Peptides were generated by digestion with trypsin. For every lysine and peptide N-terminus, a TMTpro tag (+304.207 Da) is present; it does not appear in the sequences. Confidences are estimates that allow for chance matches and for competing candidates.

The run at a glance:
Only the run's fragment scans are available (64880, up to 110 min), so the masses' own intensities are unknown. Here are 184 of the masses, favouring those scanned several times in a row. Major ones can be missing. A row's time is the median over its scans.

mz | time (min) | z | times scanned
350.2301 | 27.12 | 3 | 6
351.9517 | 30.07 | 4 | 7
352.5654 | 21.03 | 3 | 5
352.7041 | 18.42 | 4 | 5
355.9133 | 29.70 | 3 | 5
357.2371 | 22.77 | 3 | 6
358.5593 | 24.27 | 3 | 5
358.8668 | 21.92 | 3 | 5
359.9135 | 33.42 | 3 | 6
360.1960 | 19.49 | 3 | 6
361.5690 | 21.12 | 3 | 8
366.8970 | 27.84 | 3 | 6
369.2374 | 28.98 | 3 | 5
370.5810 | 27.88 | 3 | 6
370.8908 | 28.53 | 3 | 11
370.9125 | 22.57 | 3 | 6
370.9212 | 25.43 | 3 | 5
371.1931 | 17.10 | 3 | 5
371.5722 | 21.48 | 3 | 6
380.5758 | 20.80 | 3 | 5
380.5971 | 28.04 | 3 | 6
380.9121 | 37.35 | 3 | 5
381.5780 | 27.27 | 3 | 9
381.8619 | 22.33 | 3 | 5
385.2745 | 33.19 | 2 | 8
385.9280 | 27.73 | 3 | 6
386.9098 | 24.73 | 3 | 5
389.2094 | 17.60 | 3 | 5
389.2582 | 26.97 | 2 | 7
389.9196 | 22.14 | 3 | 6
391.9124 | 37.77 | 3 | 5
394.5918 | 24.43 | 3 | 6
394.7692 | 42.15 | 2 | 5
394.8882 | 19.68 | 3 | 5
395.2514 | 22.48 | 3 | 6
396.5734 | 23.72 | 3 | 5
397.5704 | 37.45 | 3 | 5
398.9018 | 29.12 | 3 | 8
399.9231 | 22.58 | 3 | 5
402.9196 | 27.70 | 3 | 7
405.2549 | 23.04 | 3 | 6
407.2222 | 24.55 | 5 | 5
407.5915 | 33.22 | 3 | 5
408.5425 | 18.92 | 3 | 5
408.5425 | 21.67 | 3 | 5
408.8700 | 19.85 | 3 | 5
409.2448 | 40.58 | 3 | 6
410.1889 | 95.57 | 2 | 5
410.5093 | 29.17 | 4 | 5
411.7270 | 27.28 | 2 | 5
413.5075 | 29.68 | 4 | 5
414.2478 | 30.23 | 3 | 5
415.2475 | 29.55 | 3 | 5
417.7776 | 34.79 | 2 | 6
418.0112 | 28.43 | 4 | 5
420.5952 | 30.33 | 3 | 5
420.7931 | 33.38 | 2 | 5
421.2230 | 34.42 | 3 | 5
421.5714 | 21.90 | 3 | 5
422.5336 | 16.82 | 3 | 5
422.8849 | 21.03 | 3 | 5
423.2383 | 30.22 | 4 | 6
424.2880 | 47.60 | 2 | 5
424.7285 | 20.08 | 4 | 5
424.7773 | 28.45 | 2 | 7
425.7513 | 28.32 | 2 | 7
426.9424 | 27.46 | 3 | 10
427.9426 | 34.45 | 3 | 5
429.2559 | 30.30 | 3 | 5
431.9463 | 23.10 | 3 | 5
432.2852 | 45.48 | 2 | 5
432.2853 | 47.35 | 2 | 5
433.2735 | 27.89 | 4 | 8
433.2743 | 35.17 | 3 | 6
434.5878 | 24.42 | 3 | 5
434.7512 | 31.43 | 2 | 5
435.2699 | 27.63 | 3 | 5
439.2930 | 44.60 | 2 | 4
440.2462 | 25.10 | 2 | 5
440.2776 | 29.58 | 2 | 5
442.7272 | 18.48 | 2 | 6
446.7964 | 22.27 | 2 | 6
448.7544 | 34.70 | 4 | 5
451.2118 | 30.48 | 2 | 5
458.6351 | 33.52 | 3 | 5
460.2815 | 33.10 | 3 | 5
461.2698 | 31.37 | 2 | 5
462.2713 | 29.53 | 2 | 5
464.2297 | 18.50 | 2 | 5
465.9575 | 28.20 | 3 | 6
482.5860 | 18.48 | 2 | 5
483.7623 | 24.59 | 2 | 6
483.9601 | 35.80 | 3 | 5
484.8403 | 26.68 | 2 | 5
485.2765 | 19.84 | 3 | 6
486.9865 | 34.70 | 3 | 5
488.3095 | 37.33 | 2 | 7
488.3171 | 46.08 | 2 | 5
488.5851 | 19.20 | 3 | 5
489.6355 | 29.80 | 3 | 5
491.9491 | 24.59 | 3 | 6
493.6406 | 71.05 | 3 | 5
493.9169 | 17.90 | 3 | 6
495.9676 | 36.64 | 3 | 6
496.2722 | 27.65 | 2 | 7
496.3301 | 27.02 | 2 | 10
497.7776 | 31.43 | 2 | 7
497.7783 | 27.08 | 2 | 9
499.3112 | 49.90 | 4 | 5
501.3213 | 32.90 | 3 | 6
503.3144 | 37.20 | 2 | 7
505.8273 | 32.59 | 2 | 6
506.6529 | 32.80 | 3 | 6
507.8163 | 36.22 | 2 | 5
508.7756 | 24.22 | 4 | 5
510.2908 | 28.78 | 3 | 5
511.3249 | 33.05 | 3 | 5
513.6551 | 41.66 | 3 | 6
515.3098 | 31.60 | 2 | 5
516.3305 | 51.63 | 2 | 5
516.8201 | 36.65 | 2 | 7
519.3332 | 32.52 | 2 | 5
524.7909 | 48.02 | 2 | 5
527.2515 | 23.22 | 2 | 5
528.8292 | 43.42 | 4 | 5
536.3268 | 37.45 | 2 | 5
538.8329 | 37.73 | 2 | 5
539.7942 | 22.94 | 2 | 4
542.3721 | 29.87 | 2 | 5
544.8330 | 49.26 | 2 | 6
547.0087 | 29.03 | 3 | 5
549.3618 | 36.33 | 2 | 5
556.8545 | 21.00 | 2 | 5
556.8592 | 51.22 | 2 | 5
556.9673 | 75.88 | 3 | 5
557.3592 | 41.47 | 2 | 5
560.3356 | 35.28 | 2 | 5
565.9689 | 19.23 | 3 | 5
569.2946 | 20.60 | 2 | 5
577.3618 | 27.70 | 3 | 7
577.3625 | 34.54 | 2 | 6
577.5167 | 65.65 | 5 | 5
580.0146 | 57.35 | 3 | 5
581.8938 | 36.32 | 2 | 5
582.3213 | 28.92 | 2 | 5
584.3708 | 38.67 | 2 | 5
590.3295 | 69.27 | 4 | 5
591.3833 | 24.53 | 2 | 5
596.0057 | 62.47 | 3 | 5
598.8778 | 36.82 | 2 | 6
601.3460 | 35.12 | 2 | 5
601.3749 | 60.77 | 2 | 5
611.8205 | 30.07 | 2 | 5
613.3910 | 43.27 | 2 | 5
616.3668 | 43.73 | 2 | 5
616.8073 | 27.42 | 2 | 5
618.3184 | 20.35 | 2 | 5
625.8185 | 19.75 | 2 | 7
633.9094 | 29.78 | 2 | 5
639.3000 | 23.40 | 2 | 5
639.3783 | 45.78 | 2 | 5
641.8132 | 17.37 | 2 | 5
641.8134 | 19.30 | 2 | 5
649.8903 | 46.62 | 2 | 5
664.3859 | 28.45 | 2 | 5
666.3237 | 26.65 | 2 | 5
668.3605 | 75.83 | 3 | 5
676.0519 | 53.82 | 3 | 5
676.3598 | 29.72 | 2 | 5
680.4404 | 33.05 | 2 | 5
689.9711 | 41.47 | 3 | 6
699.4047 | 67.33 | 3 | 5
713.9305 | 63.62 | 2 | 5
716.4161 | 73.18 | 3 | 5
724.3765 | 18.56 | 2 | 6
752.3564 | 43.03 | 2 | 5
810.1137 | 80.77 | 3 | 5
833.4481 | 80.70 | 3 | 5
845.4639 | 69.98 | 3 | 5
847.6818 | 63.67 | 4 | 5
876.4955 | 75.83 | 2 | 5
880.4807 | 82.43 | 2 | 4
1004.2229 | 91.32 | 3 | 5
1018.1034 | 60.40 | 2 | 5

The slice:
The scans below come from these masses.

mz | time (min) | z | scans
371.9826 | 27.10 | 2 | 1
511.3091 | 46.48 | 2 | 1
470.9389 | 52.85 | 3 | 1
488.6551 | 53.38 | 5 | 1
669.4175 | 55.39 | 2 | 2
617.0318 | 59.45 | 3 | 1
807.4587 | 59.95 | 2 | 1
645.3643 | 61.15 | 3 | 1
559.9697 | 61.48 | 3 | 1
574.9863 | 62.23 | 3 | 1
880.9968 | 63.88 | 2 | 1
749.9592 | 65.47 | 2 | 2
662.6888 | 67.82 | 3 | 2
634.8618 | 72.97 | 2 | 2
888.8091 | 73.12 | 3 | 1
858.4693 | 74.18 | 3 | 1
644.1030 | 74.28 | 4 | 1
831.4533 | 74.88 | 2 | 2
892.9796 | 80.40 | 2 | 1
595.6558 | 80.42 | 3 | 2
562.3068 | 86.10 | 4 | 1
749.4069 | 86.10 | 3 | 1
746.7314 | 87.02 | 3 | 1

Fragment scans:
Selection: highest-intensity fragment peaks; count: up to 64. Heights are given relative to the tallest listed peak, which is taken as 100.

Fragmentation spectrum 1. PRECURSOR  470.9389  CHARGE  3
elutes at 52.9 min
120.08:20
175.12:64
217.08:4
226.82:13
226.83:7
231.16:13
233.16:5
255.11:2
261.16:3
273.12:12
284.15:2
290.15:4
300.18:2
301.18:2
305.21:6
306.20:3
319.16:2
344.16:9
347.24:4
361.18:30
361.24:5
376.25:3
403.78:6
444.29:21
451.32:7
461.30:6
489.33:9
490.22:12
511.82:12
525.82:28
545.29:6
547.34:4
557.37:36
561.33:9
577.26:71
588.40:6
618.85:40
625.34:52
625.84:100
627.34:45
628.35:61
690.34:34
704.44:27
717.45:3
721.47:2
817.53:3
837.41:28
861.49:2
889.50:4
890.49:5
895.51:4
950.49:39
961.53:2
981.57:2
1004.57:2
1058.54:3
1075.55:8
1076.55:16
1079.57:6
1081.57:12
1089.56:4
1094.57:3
Possible sequences:
- RLFISEADR (confident, 99%)
Fragment ions: 175.12 is y1 +R, 290.15 is y2 +D, 361.18 is y3 +A, 490.22 is y4 +E, 577.26 is y5 +S, 690.34 is y6 +I, 837.41 is y7 +F, 950.49 is y8 +L, 231.16 is b1(2+) +R, 721.47 is b3 +LF, 361.24 is b3(2+), 461.30 is b5(2+) +IS, 525.82 is b6(2+) +E, 561.33 is b7(2+) +A, 618.85 is b8(2+) +D, 273.12 is y2-NH3, 344.16 is y3-NH3, 557.37 is b2-NH3, 704.44 is b3-NH3, 817.53 is b4-NH3, 217.08 is internal SE, 233.16 is internal LF-CO, 261.16 is internal LF, 120.08 is Imm-F, 305.21 is cleaved tag

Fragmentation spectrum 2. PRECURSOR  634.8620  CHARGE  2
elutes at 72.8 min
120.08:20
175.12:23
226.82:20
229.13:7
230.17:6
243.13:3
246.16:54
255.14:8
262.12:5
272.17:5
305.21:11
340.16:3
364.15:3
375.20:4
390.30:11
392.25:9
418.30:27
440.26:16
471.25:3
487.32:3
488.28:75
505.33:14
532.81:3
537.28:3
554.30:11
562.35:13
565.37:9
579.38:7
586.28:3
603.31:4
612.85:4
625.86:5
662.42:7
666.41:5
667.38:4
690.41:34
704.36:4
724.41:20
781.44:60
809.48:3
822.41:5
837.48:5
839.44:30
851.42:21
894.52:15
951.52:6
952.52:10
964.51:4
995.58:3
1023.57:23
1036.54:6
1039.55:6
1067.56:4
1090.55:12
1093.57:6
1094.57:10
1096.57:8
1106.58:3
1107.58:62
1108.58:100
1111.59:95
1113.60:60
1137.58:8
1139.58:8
Possible sequences:
- IFTDLEAR (confident, 99%)
Fragment ions: 175.12 is y1 +R, 246.16 is y2 +A, 375.20 is y3 +E, 488.28 is y4 +L, 603.31 is y5 +D, 704.36 is y6 +T, 851.42 is y7 +F, 418.30 is b1 +I, 565.37 is b2 +F, 666.41 is b3 +T, 781.44 is b4 +D, 894.52 is b5 +L, 1023.57 is b6 +E, 229.13 is y2-NH3, 471.25 is y4-NH3, 586.28 is y5-NH3, 390.30 is a1, 995.58 is a6, 625.86 is prec-H2O(2+), 364.15 is internal FTD, 120.08 is Imm-F, 305.21 is cleaved tag
Probable second peptide in the scan: SLGQFNLDGINPAPR, 3+, precursor 635.02. Ions: 272.17 is y2, 440.26 is y4, 505.33 is b2, 554.30 is y5, 562.35 is b3, 667.38 is y6, 690.41 is b4, 724.41 is y7, 837.48 is b5, 839.44 is y8, 951.52 is b6, 952.52 is y9

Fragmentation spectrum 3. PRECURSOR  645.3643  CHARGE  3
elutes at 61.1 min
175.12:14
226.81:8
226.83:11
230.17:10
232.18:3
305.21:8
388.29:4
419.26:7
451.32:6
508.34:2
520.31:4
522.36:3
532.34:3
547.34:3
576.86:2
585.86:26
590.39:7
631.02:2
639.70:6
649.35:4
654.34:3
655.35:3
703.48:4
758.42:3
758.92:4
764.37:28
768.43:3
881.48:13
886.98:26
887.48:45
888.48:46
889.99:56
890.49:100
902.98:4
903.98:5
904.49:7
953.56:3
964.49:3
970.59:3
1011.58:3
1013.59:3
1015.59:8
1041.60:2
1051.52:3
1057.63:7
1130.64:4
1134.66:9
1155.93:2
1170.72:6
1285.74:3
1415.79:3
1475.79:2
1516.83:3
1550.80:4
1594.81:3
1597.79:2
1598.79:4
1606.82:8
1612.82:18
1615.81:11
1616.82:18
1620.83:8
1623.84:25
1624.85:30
Possible sequences:
- NTEDLSSYLKR (confident, 99%)
Fragment ions: 175.12 is y1 +R, 970.59 is y5, 1057.63 is y6 +S, 1170.72 is y7 +L, 585.86 is y7(2+), 1285.74 is y8 +D, 758.42 is y10(2+) +TE, 419.26 is b1 +N, 520.31 is b2 +T, 649.35 is b3 +E, 764.37 is b4 +D, 964.49 is b6 +LS, 1051.52 is b7 +S, 590.39 is y2-NH3, 703.48 is y3-NH3, 953.56 is y5-NH3, 576.86 is y7-H2O(2+), 639.70 is prec-NH3(3+), 305.21 is cleaved tag, 758.92 is y10(2+) 13C

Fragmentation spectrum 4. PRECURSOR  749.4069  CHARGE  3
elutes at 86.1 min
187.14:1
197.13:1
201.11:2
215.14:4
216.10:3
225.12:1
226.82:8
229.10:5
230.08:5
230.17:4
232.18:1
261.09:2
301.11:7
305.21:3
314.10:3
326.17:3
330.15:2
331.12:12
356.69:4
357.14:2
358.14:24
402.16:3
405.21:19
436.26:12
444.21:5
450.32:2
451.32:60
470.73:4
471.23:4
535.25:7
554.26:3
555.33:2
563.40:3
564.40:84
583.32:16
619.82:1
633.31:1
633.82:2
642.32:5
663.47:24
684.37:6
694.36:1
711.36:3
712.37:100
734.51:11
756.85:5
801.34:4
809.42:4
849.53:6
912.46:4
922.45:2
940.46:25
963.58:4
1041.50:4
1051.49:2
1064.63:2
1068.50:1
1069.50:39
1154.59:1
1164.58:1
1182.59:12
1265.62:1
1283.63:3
Possible sequences:
- MFEPMELTNDAVIK (confident, 99%)
Fragment ions: 451.32 is y1 +K, 564.40 is y2 +I, 663.47 is y3 +V, 734.51 is y4 +A, 849.53 is y5 +D, 963.58 is y6 +N, 1064.63 is y7 +T, 436.26 is b1 +M, 583.32 is b2 +F, 712.37 is b3 +E, 809.42 is b4 +P, 940.46 is b5 +M, 1069.50 is b6 +E, 1182.59 is b7 +L, 1283.63 is b8 +T, 694.36 is b3-H2O, 922.45 is b5-H2O, 1051.49 is b6-H2O, 1164.58 is b7-H2O, 1265.62 is b8-H2O, 555.33 is a2, 684.37 is a3, 912.46 is a5, 1041.50 is a6, 1154.59 is a7, 187.14 is internal LT-CO, 197.13 is internal LT-H2O, 201.11 is internal PM-CO, 215.14 is internal LT, 216.10 is internal TN, 229.10 is internal PM, 230.08 is internal ND, 261.09 is internal ME, 301.11 is internal NDA, 331.12 is internal TND, 358.14 is internal EPM, 402.16 is internal TNDA, 444.21 is internal LTND, 471.23 is internal PMEL, 305.21 is cleaved tag

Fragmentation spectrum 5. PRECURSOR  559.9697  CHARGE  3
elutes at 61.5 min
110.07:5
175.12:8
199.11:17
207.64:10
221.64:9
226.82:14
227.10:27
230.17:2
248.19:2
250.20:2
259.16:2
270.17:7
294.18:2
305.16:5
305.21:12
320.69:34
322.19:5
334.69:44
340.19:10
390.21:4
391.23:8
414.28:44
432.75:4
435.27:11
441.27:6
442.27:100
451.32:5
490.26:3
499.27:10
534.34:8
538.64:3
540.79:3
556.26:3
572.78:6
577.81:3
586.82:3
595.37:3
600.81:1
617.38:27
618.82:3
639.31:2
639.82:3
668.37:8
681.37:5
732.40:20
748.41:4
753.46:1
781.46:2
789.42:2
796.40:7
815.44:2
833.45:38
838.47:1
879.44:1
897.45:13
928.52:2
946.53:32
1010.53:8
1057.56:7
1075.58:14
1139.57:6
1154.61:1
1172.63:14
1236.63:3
Possible sequences:
- HPELTDM[Oxidation]VIFR (confident, 99%)
Fragment ions: 175.12 is y1 +R, 322.19 is y2 +F, 435.27 is y3 +I, 534.34 is y4 +V, 681.37 is y5 +M[Oxidation], 796.40 is y6 +D, 897.45 is y7 +T, 1010.53 is y8 +L, 1139.57 is y9 +E, 1236.63 is y10 +P, 618.82 is y10(2+), 442.27 is b1 +H, 221.64 is b1(2+), 270.17 is b2(2+) +P, 668.37 is b3 +E, 334.69 is b3(2+), 781.46 is b4 +L, 391.23 is b4(2+), 499.27 is b6(2+) +TD, 572.78 is b7(2+) +M[Oxidation], 305.16 is y2-NH3, 259.16 is y4-NH3(2+), 617.38 is y5-CH4SO, 732.40 is y6-CH4SO, 833.45 is y7-CH4SO, 879.44 is y7-H2O, 946.53 is y8-CH4SO, 1075.58 is y9-CH4SO, 1172.63 is y10-CH4SO, 586.82 is y10-CH4SO(2+), 432.75 is b5-H2O(2+), 490.26 is b6-H2O(2+), 414.28 is a1, 753.46 is a4, 538.64 is prec-CH4SO(3+), 199.11 is internal PE-CO, 227.10 is internal PE, 340.19 is internal PEL, 556.26 is internal PELTD, 110.07 is Imm-H, 305.21 is cleaved tag

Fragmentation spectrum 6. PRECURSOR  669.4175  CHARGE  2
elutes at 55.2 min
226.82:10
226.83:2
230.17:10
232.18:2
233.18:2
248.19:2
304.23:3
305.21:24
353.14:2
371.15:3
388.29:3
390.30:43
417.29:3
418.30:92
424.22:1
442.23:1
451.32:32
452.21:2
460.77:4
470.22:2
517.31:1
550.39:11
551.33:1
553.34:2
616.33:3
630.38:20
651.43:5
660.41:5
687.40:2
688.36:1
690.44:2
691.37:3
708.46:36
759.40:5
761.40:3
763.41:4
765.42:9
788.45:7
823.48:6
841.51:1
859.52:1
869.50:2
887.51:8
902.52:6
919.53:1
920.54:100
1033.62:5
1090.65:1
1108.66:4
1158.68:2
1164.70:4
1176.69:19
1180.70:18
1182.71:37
Possible sequences:
- LPDGTVK (confident, 99%)
Fragment ions: 451.32 is y1 +K, 550.39 is y2 +V, 651.43 is y3 +T, 708.46 is y4 +G, 823.48 is y5 +D, 920.54 is y6 +P, 460.77 is y6(2+), 418.30 is b1 +L, 630.38 is b3 +PD, 687.40 is b4 +G, 788.45 is b5 +T, 887.51 is b6 +V, 690.44 is y4-H2O, 902.52 is y6-H2O, 869.50 is b6-H2O, 390.30 is a1, 859.52 is a6, 660.41 is prec-H2O(2+), 371.15 is internal PDGT, 470.22 is internal PDGTV, 305.21 is cleaved tag

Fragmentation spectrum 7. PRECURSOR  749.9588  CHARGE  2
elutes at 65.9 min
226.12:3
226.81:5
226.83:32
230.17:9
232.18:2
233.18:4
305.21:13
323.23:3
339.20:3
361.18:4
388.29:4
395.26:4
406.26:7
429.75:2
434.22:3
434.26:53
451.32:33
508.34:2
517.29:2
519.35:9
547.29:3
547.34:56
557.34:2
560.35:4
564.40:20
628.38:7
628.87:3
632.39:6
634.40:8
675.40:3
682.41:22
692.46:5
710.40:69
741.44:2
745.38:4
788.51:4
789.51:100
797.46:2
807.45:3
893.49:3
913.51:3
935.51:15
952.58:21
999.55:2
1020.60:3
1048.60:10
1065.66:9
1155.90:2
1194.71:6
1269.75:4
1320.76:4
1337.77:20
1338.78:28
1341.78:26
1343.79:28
Possible sequences:
- ELYPQLK (confident, 99%)
Fragment ions: 451.32 is y1 +K, 564.40 is y2 +L, 692.46 is y3 +Q, 789.51 is y4 +P, 395.26 is y4(2+), 952.58 is y5 +Y, 1065.66 is y6 +L, 434.26 is b1 +E, 547.34 is b2 +L, 710.40 is b3 +Y, 807.45 is b4 +P, 935.51 is b5 +Q, 1048.60 is b6 +L, 406.26 is a1, 519.35 is a2, 682.41 is a3, 1020.60 is a6, 741.44 is prec-NH3(2+), 226.12 is internal PQ, 339.20 is internal PQL, 305.21 is cleaved tag

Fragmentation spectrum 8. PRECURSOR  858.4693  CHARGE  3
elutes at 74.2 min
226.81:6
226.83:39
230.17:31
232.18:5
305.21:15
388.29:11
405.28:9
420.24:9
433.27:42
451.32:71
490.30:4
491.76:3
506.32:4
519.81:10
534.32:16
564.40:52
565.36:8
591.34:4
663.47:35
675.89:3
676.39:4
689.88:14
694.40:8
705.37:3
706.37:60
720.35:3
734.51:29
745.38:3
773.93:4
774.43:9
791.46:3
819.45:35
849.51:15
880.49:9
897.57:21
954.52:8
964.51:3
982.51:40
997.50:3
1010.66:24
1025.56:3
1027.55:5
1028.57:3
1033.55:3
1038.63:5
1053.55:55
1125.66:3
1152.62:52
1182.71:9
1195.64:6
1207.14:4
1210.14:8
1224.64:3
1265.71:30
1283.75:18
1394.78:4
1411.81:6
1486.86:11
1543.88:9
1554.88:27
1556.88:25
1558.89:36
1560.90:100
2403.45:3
Possible sequences:
- DWKPENPAFWENK (confident, 99%)
Fragment ions: 451.32 is y1 +K, 565.36 is y2 +N, 694.40 is y3 +E, 880.49 is y4 +W, 1027.55 is y5 +F, 1195.64 is y7 +PA, 420.24 is b1 +D, 1038.63 is b3 +WK, 519.81 is b3(2+), 689.88 is b6(2+) +PEN, 773.93 is b8(2+) +PA, 676.39 is y3-H2O, 305.21 is cleaved tag
Probable second peptide in the scan: QTGDLYAVLK, 2+, precursor 858.51. Ions: 534.32 is b2, 564.40 is y2, 591.34 is b3, 663.47 is y3, 706.37 is b4, 734.51 is y4, 819.45 is b5, 897.57 is y5, 982.51 is b6, 1010.66 is y6, 1053.55 is b7, 1152.62 is b8, 1182.71 is y8, 1265.71 is b9, 1283.75 is y9

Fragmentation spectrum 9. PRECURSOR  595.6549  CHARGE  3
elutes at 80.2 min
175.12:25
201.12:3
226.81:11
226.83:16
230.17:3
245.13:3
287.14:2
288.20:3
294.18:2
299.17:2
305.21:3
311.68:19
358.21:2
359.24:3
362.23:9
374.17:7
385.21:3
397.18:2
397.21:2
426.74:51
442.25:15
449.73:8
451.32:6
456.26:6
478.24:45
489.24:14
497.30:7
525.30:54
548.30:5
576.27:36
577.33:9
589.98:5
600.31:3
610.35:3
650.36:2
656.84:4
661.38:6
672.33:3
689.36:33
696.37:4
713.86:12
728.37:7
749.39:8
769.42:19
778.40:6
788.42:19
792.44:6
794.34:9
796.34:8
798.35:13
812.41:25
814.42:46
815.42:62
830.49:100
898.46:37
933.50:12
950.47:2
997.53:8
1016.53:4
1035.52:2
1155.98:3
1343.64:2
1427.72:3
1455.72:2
Possible sequences:
- GYPFEVVLSGQER (confident, 99%)
Fragment ions: 175.12 is y1 +R, 489.24 is y4 +GQE, 576.27 is y5 +S, 689.36 is y6 +L, 788.42 is y7 +V, 1016.53 is y9 +EV, 362.23 is b1 +G, 525.30 is b2 +Y, 769.42 is b4 +PF, 898.46 is b5 +E, 997.53 is b6 +V, 287.14 is y2-NH3, 672.33 is y6-NH3, 497.30 is a2, 589.98 is prec-NH3(3+), 374.17 is internal PFE, 305.21 is cleaved tag

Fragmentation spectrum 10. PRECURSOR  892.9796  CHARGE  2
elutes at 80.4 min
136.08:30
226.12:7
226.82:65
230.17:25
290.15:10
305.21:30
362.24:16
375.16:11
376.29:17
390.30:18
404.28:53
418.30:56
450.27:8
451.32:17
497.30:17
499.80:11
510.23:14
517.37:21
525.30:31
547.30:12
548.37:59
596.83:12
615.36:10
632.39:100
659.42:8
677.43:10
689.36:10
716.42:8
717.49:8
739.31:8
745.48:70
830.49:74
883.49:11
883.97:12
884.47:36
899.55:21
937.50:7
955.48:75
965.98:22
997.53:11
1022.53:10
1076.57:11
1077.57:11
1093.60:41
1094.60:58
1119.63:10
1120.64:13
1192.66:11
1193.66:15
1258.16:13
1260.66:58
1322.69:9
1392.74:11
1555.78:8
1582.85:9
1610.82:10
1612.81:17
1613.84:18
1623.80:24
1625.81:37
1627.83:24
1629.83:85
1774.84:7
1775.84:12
The same neutral mass as scan 9, in a different charge state and at about the same time. The peaks in common include that scan's b1, b2, b6 and y6.
Possible sequences:
- GYPFEVVLSGQER (fairly confident, 90%)
Fragment ions: 689.36 is y6, 1260.66 is y11, 362.24 is b1 +G, 525.30 is b2 +Y, 997.53 is b6, 1610.82 is b12, 497.30 is a2, 1582.85 is a12, 883.97 is prec-H2O(2+), 884.47 is prec-NH3(2+), 136.08 is Imm-Y, 305.21 is cleaved tag
Probable second peptide in the scan: LVDLPGYGYAEVPEEMKR, 3+, precursor 892.15. Ions: 517.37 is b2, 632.39 is b3, 745.48 is b4, 899.55 is b6, 1093.60 is y6, 1119.63 is b8, 1192.66 is y7, 1392.74 is y9

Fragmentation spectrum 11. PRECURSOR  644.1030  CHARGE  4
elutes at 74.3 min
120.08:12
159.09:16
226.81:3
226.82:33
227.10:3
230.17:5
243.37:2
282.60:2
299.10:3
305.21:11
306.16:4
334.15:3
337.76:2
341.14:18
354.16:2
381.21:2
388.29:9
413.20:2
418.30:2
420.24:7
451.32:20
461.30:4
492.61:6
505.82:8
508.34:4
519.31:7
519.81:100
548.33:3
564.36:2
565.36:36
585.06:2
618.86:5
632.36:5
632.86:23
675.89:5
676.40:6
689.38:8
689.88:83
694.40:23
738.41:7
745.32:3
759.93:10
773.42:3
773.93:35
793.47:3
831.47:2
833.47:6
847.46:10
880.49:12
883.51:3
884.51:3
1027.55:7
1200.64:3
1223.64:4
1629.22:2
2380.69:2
Same neutral mass as scan 8, in a different charge state and at about the same time. Recurring here: scan 8's b3(2+), b6(2+), b8(2+), y1, y2, y3, y4 and y5.
Possible sequences:
- DWKPENPAFWENK (confident, 99%)
Fragment ions: 451.32 is y1 +K, 565.36 is y2 +N, 694.40 is y3 +E, 880.49 is y4 +W, 1027.55 is y5 +F, 420.24 is b1 +D, 519.81 is b3(2+) +WK, 632.86 is b5(2+) +PE, 689.88 is b6(2+) +N, 738.41 is b7(2+) +P, 773.93 is b8(2+) +A, 847.46 is b9(2+) +F, 548.33 is y2-NH3, 676.40 is y3-H2O, 227.10 is internal PE, 306.16 is internal FW-CO, 334.15 is internal FW, 341.14 is internal PEN, 120.08 is Imm-F, 159.09 is Imm-W, 305.21 is cleaved tag

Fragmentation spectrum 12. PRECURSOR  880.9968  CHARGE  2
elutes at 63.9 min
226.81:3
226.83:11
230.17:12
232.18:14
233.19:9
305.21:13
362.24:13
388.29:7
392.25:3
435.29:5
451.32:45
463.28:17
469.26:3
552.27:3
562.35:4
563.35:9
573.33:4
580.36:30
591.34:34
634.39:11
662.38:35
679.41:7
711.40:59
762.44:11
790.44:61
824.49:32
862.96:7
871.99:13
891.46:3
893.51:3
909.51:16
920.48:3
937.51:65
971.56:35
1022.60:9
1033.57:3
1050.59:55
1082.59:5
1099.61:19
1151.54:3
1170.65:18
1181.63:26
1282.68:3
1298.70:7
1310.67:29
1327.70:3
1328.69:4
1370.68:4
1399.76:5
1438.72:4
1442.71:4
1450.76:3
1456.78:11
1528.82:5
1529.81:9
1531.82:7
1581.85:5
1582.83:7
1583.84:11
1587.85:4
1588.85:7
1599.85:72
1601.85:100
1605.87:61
Possible sequences:
- GTQAQFIMEK (confident, 99%)
Fragment ions: 451.32 is y1 +K, 580.36 is y2 +E, 711.40 is y3 +M, 824.49 is y4 +I, 971.56 is y5 +F, 1099.61 is y6 +Q, 1170.65 is y7 +A, 1298.70 is y8 +Q, 1399.76 is y9 +T, 362.24 is b1 +G, 463.28 is b2 +T, 591.34 is b3 +Q, 662.38 is b4 +A, 790.44 is b5 +Q, 937.51 is b6 +F, 1050.59 is b7 +I, 1181.63 is b8 +M, 1310.67 is b9 +E, 562.35 is y2-H2O, 1082.59 is y6-NH3, 573.33 is b3-H2O, 920.48 is b6-NH3, 1033.57 is b7-NH3, 435.29 is a2, 563.35 is a3, 634.39 is a4, 762.44 is a5, 909.51 is a6, 1022.60 is a7, 1282.68 is a9, 871.99 is prec-H2O(2+), 305.21 is cleaved tag

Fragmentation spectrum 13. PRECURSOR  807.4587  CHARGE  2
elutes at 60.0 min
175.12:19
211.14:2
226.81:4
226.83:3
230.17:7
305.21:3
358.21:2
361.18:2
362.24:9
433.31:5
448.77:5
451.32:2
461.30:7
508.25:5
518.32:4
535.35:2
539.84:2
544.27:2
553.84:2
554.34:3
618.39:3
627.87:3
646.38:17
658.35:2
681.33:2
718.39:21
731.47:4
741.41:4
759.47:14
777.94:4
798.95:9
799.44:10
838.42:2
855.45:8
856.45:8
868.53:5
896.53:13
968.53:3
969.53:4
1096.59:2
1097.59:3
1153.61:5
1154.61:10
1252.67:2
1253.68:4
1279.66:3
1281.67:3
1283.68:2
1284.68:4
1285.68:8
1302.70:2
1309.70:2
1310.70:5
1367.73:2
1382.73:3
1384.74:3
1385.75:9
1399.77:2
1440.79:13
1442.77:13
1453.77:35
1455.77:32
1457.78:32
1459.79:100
Possible sequences:
- GVGQIHPIFADR (confident, 99%)
Fragment ions: 175.12 is y1 +R, 361.18 is y3 +AD, 508.25 is y4 +F, 718.39 is y6 +PI, 855.45 is y7 +H, 968.53 is y8 +I, 1096.59 is y9 +Q, 1153.61 is y10 +G, 1252.67 is y11 +V, 362.24 is b1 +G, 461.30 is b2 +V, 518.32 is b3 +G, 646.38 is b4 +Q, 759.47 is b5 +I, 896.53 is b6 +H, 448.77 is b6(2+), 553.84 is b8(2+) +PI, 838.42 is y7-NH3, 433.31 is a2, 618.39 is a4, 731.47 is a5, 868.53 is a6, 358.21 is internal PIF, 544.27 is internal PIFAD, 305.21 is cleaved tag, 554.34 is b8(2+) 13C, 856.45 is y7 13C

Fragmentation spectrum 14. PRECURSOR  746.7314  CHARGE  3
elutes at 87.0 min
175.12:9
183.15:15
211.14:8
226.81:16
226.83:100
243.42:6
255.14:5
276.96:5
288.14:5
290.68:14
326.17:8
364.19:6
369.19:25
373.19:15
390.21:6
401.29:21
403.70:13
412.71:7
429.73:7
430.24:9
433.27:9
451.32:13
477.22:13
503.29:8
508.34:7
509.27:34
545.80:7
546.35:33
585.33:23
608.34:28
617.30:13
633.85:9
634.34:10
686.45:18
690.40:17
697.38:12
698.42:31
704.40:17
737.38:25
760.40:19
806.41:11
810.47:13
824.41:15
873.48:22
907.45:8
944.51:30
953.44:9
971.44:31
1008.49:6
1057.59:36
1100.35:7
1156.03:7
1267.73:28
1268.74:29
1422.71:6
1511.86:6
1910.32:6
Possible sequences:
- GM[Oxidation]VESM[Oxidation]PLLALQELTGGR (confident, 99%)
Fragment ions: 175.12 is y1 +R, 390.21 is y4 +TGG, 503.29 is y5 +L, 760.40 is y7 +QE, 873.48 is y8 +L, 944.51 is y9 +A, 1057.59 is y10 +L, 1267.73 is y12 +PL, 509.27 is b2 +GM[Oxidation], 608.34 is b3 +V, 737.38 is b4 +E, 824.41 is b5 +S, 971.44 is b6 +M[Oxidation], 806.41 is b5-H2O, 907.45 is b6-CH4SO, 953.44 is b6-H2O, 1268.74 is y12 13C

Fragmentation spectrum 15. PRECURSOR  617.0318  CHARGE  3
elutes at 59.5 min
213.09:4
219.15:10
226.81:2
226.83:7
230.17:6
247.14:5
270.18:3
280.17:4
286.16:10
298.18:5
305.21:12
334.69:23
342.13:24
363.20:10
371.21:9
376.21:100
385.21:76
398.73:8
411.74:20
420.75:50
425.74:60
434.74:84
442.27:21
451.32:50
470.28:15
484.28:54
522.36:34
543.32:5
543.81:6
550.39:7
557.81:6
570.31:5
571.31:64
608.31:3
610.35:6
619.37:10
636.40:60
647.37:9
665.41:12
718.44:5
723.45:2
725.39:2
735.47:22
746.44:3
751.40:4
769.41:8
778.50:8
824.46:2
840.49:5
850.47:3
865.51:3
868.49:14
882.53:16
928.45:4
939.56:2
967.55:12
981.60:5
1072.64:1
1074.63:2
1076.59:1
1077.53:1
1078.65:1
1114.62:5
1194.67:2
Possible sequences:
- HEPTVVFVNAK (confident, 99%)
Fragment ions: 451.32 is y1 +K, 522.36 is y2 +A, 636.40 is y3 +N, 735.47 is y4 +V, 882.53 is y5 +F, 981.60 is y6 +V, 442.27 is b1 +H, 571.31 is b2 +E, 286.16 is b2(2+), 334.69 is b3(2+) +P, 769.41 is b4 +T, 385.21 is b4(2+), 868.49 is b5 +V, 434.74 is b5(2+), 967.55 is b6 +V, 484.28 is b6(2+), 1114.62 is b7 +F, 557.81 is b7(2+), 619.37 is y3-NH3, 718.44 is y4-NH3, 865.51 is y5-NH3, 751.40 is b4-H2O, 376.21 is b4-H2O(2+), 850.47 is b5-H2O, 425.74 is b5-H2O(2+), 543.32 is a2, 840.49 is a5, 939.56 is a6, 219.15 is internal VF-CO, 247.14 is internal VF, 280.17 is internal PTV-H2O, 298.18 is internal PTV, 305.21 is cleaved tag

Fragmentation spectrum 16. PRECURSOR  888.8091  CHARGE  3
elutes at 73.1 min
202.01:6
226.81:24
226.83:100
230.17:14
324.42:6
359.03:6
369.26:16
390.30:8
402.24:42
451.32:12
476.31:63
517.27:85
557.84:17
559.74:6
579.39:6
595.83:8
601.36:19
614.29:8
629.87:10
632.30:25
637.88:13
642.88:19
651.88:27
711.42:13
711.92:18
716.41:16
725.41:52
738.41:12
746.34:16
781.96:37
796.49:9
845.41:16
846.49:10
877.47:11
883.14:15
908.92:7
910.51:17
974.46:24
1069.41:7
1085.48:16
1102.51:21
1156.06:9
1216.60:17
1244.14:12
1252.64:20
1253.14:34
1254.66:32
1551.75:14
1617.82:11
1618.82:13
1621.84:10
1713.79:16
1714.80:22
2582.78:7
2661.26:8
Possible sequences:
- KVDYSTFLQEVNN[Deamidated]DQVR (confident, 98%)
Fragment ions: 402.24 is y3 +QVR, 517.27 is y4 +D, 632.30 is y5 +N[Deamidated], 746.34 is y6 +N, 845.41 is y7 +V, 974.46 is y8 +E, 1102.51 is y9 +Q, 1713.79 is y14, 369.26 is b1(2+) +K, 476.31 is b3(2+) +VD, 557.84 is b4(2+) +Y, 601.36 is b5(2+) +S, 651.88 is b6(2+) +T, 725.41 is b7(2+) +F, 781.96 is b8(2+) +L, 910.51 is b10(2+) +QE, 614.29 is y5-H2O, 1085.48 is y9-NH3, 642.88 is b6-H2O(2+), 716.41 is b7-H2O(2+), 883.14 is prec-NH3(3+), 1714.80 is y14 13C

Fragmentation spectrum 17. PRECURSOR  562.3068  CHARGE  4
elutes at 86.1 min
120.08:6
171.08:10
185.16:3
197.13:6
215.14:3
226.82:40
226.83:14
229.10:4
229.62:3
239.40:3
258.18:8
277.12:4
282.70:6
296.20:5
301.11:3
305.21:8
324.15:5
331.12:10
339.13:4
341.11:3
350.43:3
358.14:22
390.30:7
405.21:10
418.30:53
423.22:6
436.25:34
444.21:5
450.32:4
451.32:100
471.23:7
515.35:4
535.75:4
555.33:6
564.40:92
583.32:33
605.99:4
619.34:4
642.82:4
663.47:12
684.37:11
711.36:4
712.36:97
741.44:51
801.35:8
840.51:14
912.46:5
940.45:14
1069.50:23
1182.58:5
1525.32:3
The same neutral mass as scan 4, in a different charge state and at about the same time. Shared peaks include scan 4's b2, b3, b5, b6, b7, y1, y2 and y3.
Possible sequences:
- MFEPMELTNDAVIK (confident, 99%)
Fragment ions: 451.32 is y1 +K, 564.40 is y2 +I, 282.70 is y2(2+), 663.47 is y3 +V, 436.25 is b1 +M, 583.32 is b2 +F, 712.36 is b3 +E, 940.45 is b5 +PM, 1069.50 is b6 +E, 1182.58 is b7 +L, 555.33 is a2, 684.37 is a3, 912.46 is a5, 197.13 is internal LT-H2O, 215.14 is internal LT, 229.10 is internal PM, 277.12 is internal FE, 301.11 is internal NDA, 331.12 is internal TND, 358.14 is internal EPM, 444.21 is internal LTND, 471.23 is internal PMEL, 120.08 is Imm-F, 305.21 is cleaved tag

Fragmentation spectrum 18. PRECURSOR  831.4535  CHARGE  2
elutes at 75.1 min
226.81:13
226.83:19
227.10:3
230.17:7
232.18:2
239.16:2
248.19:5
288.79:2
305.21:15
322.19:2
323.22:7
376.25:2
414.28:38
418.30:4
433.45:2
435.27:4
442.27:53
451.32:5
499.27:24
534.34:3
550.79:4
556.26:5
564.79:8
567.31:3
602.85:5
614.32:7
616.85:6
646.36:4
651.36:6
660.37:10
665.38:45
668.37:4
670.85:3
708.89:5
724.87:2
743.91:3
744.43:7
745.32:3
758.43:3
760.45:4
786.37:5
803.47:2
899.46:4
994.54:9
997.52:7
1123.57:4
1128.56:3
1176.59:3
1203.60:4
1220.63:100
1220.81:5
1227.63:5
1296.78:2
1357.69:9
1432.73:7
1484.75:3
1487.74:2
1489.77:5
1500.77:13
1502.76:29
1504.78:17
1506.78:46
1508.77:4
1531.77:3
Against scan 5, this peptide measures about 15.99 Da lighter. Shared peaks include scan 5's b1, b3, b6(2+), y2, y3 and y4. Moved by the same mass, divided by the ion's charge: scan 5's b7(2+) to 564.79, y5 to 665.38, y8 to 994.54, y9 to 1123.57, y10 to 1220.63.
Possible sequences:
- HPELTDMVIFR (confident, 99%)
Fragment ions: 322.19 is y2 +FR, 435.27 is y3 +I, 534.34 is y4 +V, 665.38 is y5 +M, 994.54 is y8 +LTD, 1123.57 is y9 +E, 1220.63 is y10 +P, 442.27 is b1 +H, 668.37 is b3 +PE, 997.52 is b6 +LTD, 499.27 is b6(2+), 1128.56 is b7 +M, 564.79 is b7(2+), 1227.63 is b8 +V, 614.32 is b8(2+), 1203.60 is y10-NH3, 414.28 is a1, 227.10 is internal PE, 556.26 is internal PELTD, 305.21 is cleaved tag

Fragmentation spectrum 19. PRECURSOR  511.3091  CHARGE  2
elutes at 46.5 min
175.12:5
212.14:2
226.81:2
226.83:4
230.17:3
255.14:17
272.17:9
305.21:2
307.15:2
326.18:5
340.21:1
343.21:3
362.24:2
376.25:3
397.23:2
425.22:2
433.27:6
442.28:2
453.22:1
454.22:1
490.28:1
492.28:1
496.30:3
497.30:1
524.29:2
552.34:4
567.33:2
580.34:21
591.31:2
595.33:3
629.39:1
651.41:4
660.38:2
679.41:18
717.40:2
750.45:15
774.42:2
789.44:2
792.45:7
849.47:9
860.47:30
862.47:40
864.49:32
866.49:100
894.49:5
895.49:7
Possible sequences:
- GAFVAPR (confident, 99%)
Fragment ions: 175.12 is y1 +R, 272.17 is y2 +P, 343.21 is y3 +A, 442.28 is y4 +V, 660.38 is y6 +AF, 362.24 is b1 +G, 433.27 is b2 +A, 580.34 is b3 +F, 679.41 is b4 +V, 750.45 is b5 +A, 255.14 is y2-NH3, 326.18 is y3-NH3, 552.34 is a3, 651.41 is a4, 305.21 is cleaved tag

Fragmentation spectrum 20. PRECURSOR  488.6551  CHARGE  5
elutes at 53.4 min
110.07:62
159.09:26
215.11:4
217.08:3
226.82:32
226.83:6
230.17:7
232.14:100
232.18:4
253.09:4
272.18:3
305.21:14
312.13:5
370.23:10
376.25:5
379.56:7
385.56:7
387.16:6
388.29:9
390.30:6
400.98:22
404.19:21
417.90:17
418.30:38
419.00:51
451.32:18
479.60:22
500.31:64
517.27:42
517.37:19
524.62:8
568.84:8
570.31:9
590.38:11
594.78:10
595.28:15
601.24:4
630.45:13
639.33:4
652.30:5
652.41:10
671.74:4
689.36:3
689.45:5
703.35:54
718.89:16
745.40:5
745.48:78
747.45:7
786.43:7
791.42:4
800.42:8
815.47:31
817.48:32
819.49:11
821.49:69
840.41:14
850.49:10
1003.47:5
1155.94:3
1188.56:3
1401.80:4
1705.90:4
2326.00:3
Possible sequences:
- FKDHN[Deamidated]GQYHWINDR (confident, 98%)
Fragment ions: 404.19 is y3 +NDR, 517.27 is y4 +I, 703.35 is y5 +W, 840.41 is y6 +H, 1003.47 is y7 +Y, 1188.56 is y9 +GQ, 594.78 is y9(2+), 652.30 is y10(2+) +N[Deamidated], 500.31 is b3(2+) +FKD, 568.84 is b4(2+) +H, 379.56 is b4(3+), 417.90 is b5(3+) +N[Deamidated], 718.89 is b7(2+) +GQ, 479.60 is b7(3+), 800.42 is b8(2+) +Y, 387.16 is y3-NH3, 791.42 is b8-H2O(2+), 110.07 is Imm-H, 159.09 is Imm-W, 305.21 is cleaved tag

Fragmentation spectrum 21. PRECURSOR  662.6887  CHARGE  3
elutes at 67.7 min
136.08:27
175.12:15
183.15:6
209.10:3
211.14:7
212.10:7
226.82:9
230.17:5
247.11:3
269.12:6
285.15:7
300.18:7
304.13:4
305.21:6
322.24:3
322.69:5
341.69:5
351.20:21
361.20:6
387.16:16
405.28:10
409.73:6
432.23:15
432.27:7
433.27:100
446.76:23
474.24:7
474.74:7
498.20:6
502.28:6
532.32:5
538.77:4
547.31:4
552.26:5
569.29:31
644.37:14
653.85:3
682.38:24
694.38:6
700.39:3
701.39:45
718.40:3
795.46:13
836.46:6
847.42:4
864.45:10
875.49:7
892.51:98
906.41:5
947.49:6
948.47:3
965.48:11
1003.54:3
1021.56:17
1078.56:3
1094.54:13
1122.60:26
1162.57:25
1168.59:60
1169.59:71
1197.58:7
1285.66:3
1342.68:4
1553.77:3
Possible sequences:
- QPNGYTEPLLHAWR (confident, 99%)
Fragment ions: 175.12 is y1 +R, 361.20 is y2 +W, 432.23 is y3 +A, 569.29 is y4 +H, 285.15 is y4(2+), 682.38 is y5 +L, 341.69 is y5(2+), 795.46 is y6 +L, 892.51 is y7 +P, 446.76 is y7(2+), 1021.56 is y8 +E, 1122.60 is y9 +T, 1285.66 is y10 +Y, 1342.68 is y11 +G, 1553.77 is y13 +PN, 433.27 is b1 +Q, 644.37 is b3 +PN, 701.39 is b4 +G, 864.45 is b5 +Y, 1094.54 is b7 +TE, 552.26 is y4-NH3, 875.49 is y7-NH3, 1003.54 is y8-H2O, 502.28 is y8-H2O(2+), 847.42 is b5-NH3, 947.49 is b6-H2O, 948.47 is b6-NH3, 405.28 is a1, 836.46 is a5, 183.15 is internal PL-CO, 209.10 is internal HA, 211.14 is internal PL, 212.10 is internal PN, 269.12 is internal PNG, 532.32 is internal PLLHA, 718.40 is internal PLLHAW, 136.08 is Imm-Y, 305.21 is cleaved tag

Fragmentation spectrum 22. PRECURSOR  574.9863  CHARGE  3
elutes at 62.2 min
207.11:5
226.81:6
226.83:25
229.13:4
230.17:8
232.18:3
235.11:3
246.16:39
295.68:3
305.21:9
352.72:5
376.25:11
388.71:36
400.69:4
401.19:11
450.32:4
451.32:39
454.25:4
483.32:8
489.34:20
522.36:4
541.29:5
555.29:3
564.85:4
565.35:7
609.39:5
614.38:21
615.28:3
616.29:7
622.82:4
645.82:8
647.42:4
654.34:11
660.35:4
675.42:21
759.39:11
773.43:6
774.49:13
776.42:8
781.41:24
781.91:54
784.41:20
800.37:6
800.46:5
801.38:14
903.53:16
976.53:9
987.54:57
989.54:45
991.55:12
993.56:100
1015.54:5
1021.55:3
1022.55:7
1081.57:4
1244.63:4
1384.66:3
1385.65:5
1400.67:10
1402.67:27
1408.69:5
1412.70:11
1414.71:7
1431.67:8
Possible sequences:
- ERADFWYK (fairly confident, 90%)
Fragment ions: 451.32 is y1 +K, 614.38 is y2 +Y, 800.46 is y3 +W, 295.68 is b2(2+) +ER, 776.42 is b4 +AD, 388.71 is b4(2+), 555.29 is b6(2+) +FW, 759.39 is b4-NH3, 305.21 is cleaved tag
Probable second peptide in the scan: AIWVEAR, 2+, precursor 574.84. Ions: 246.16 is y2, 489.34 is b2, 660.35 is y5, 675.42 is b3, 773.43 is y6, 774.49 is b4, 903.53 is b5

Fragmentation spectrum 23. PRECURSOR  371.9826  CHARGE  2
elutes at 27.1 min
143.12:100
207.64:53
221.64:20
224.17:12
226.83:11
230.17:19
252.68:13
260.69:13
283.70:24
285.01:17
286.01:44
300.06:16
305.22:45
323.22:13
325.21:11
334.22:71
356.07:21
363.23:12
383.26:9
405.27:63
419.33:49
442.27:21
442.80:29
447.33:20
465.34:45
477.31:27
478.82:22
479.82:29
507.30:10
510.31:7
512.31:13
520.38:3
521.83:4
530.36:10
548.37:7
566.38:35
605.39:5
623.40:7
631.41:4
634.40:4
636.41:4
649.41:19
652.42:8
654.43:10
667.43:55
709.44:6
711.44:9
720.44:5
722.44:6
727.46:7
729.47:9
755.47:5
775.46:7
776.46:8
Possible sequences: no peptide assigned

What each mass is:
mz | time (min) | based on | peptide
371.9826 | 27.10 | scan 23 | unassigned
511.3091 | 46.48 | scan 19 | GAFVAPR
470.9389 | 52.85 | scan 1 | RLFISEADR
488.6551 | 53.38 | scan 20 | FKDHN[Deamidated]GQYHWINDR
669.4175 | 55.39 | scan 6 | LPDGTVK
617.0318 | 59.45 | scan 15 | HEPTVVFVNAK
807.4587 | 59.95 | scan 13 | GVGQIHPIFADR
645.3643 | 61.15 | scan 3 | NTEDLSSYLKR
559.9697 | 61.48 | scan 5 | HPELTDM[Oxidation]VIFR
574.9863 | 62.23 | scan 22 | ERADFWYK
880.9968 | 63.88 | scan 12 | GTQAQFIMEK
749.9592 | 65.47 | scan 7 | ELYPQLK
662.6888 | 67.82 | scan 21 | QPNGYTEPLLHAWR
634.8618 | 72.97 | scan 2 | IFTDLEAR
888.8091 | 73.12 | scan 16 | KVDYSTFLQEVNN[Deamidated]DQVR
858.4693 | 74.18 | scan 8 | DWKPENPAFWENK
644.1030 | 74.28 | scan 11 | DWKPENPAFWENK
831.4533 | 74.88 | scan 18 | HPELTDMVIFR
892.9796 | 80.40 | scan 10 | GYPFEVVLSGQER
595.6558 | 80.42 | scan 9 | GYPFEVVLSGQER
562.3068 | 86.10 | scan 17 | MFEPMELTNDAVIK
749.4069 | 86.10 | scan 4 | MFEPMELTNDAVIK
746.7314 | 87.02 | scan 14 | GM[Oxidation]VESM[Oxidation]PLLALQELTGGR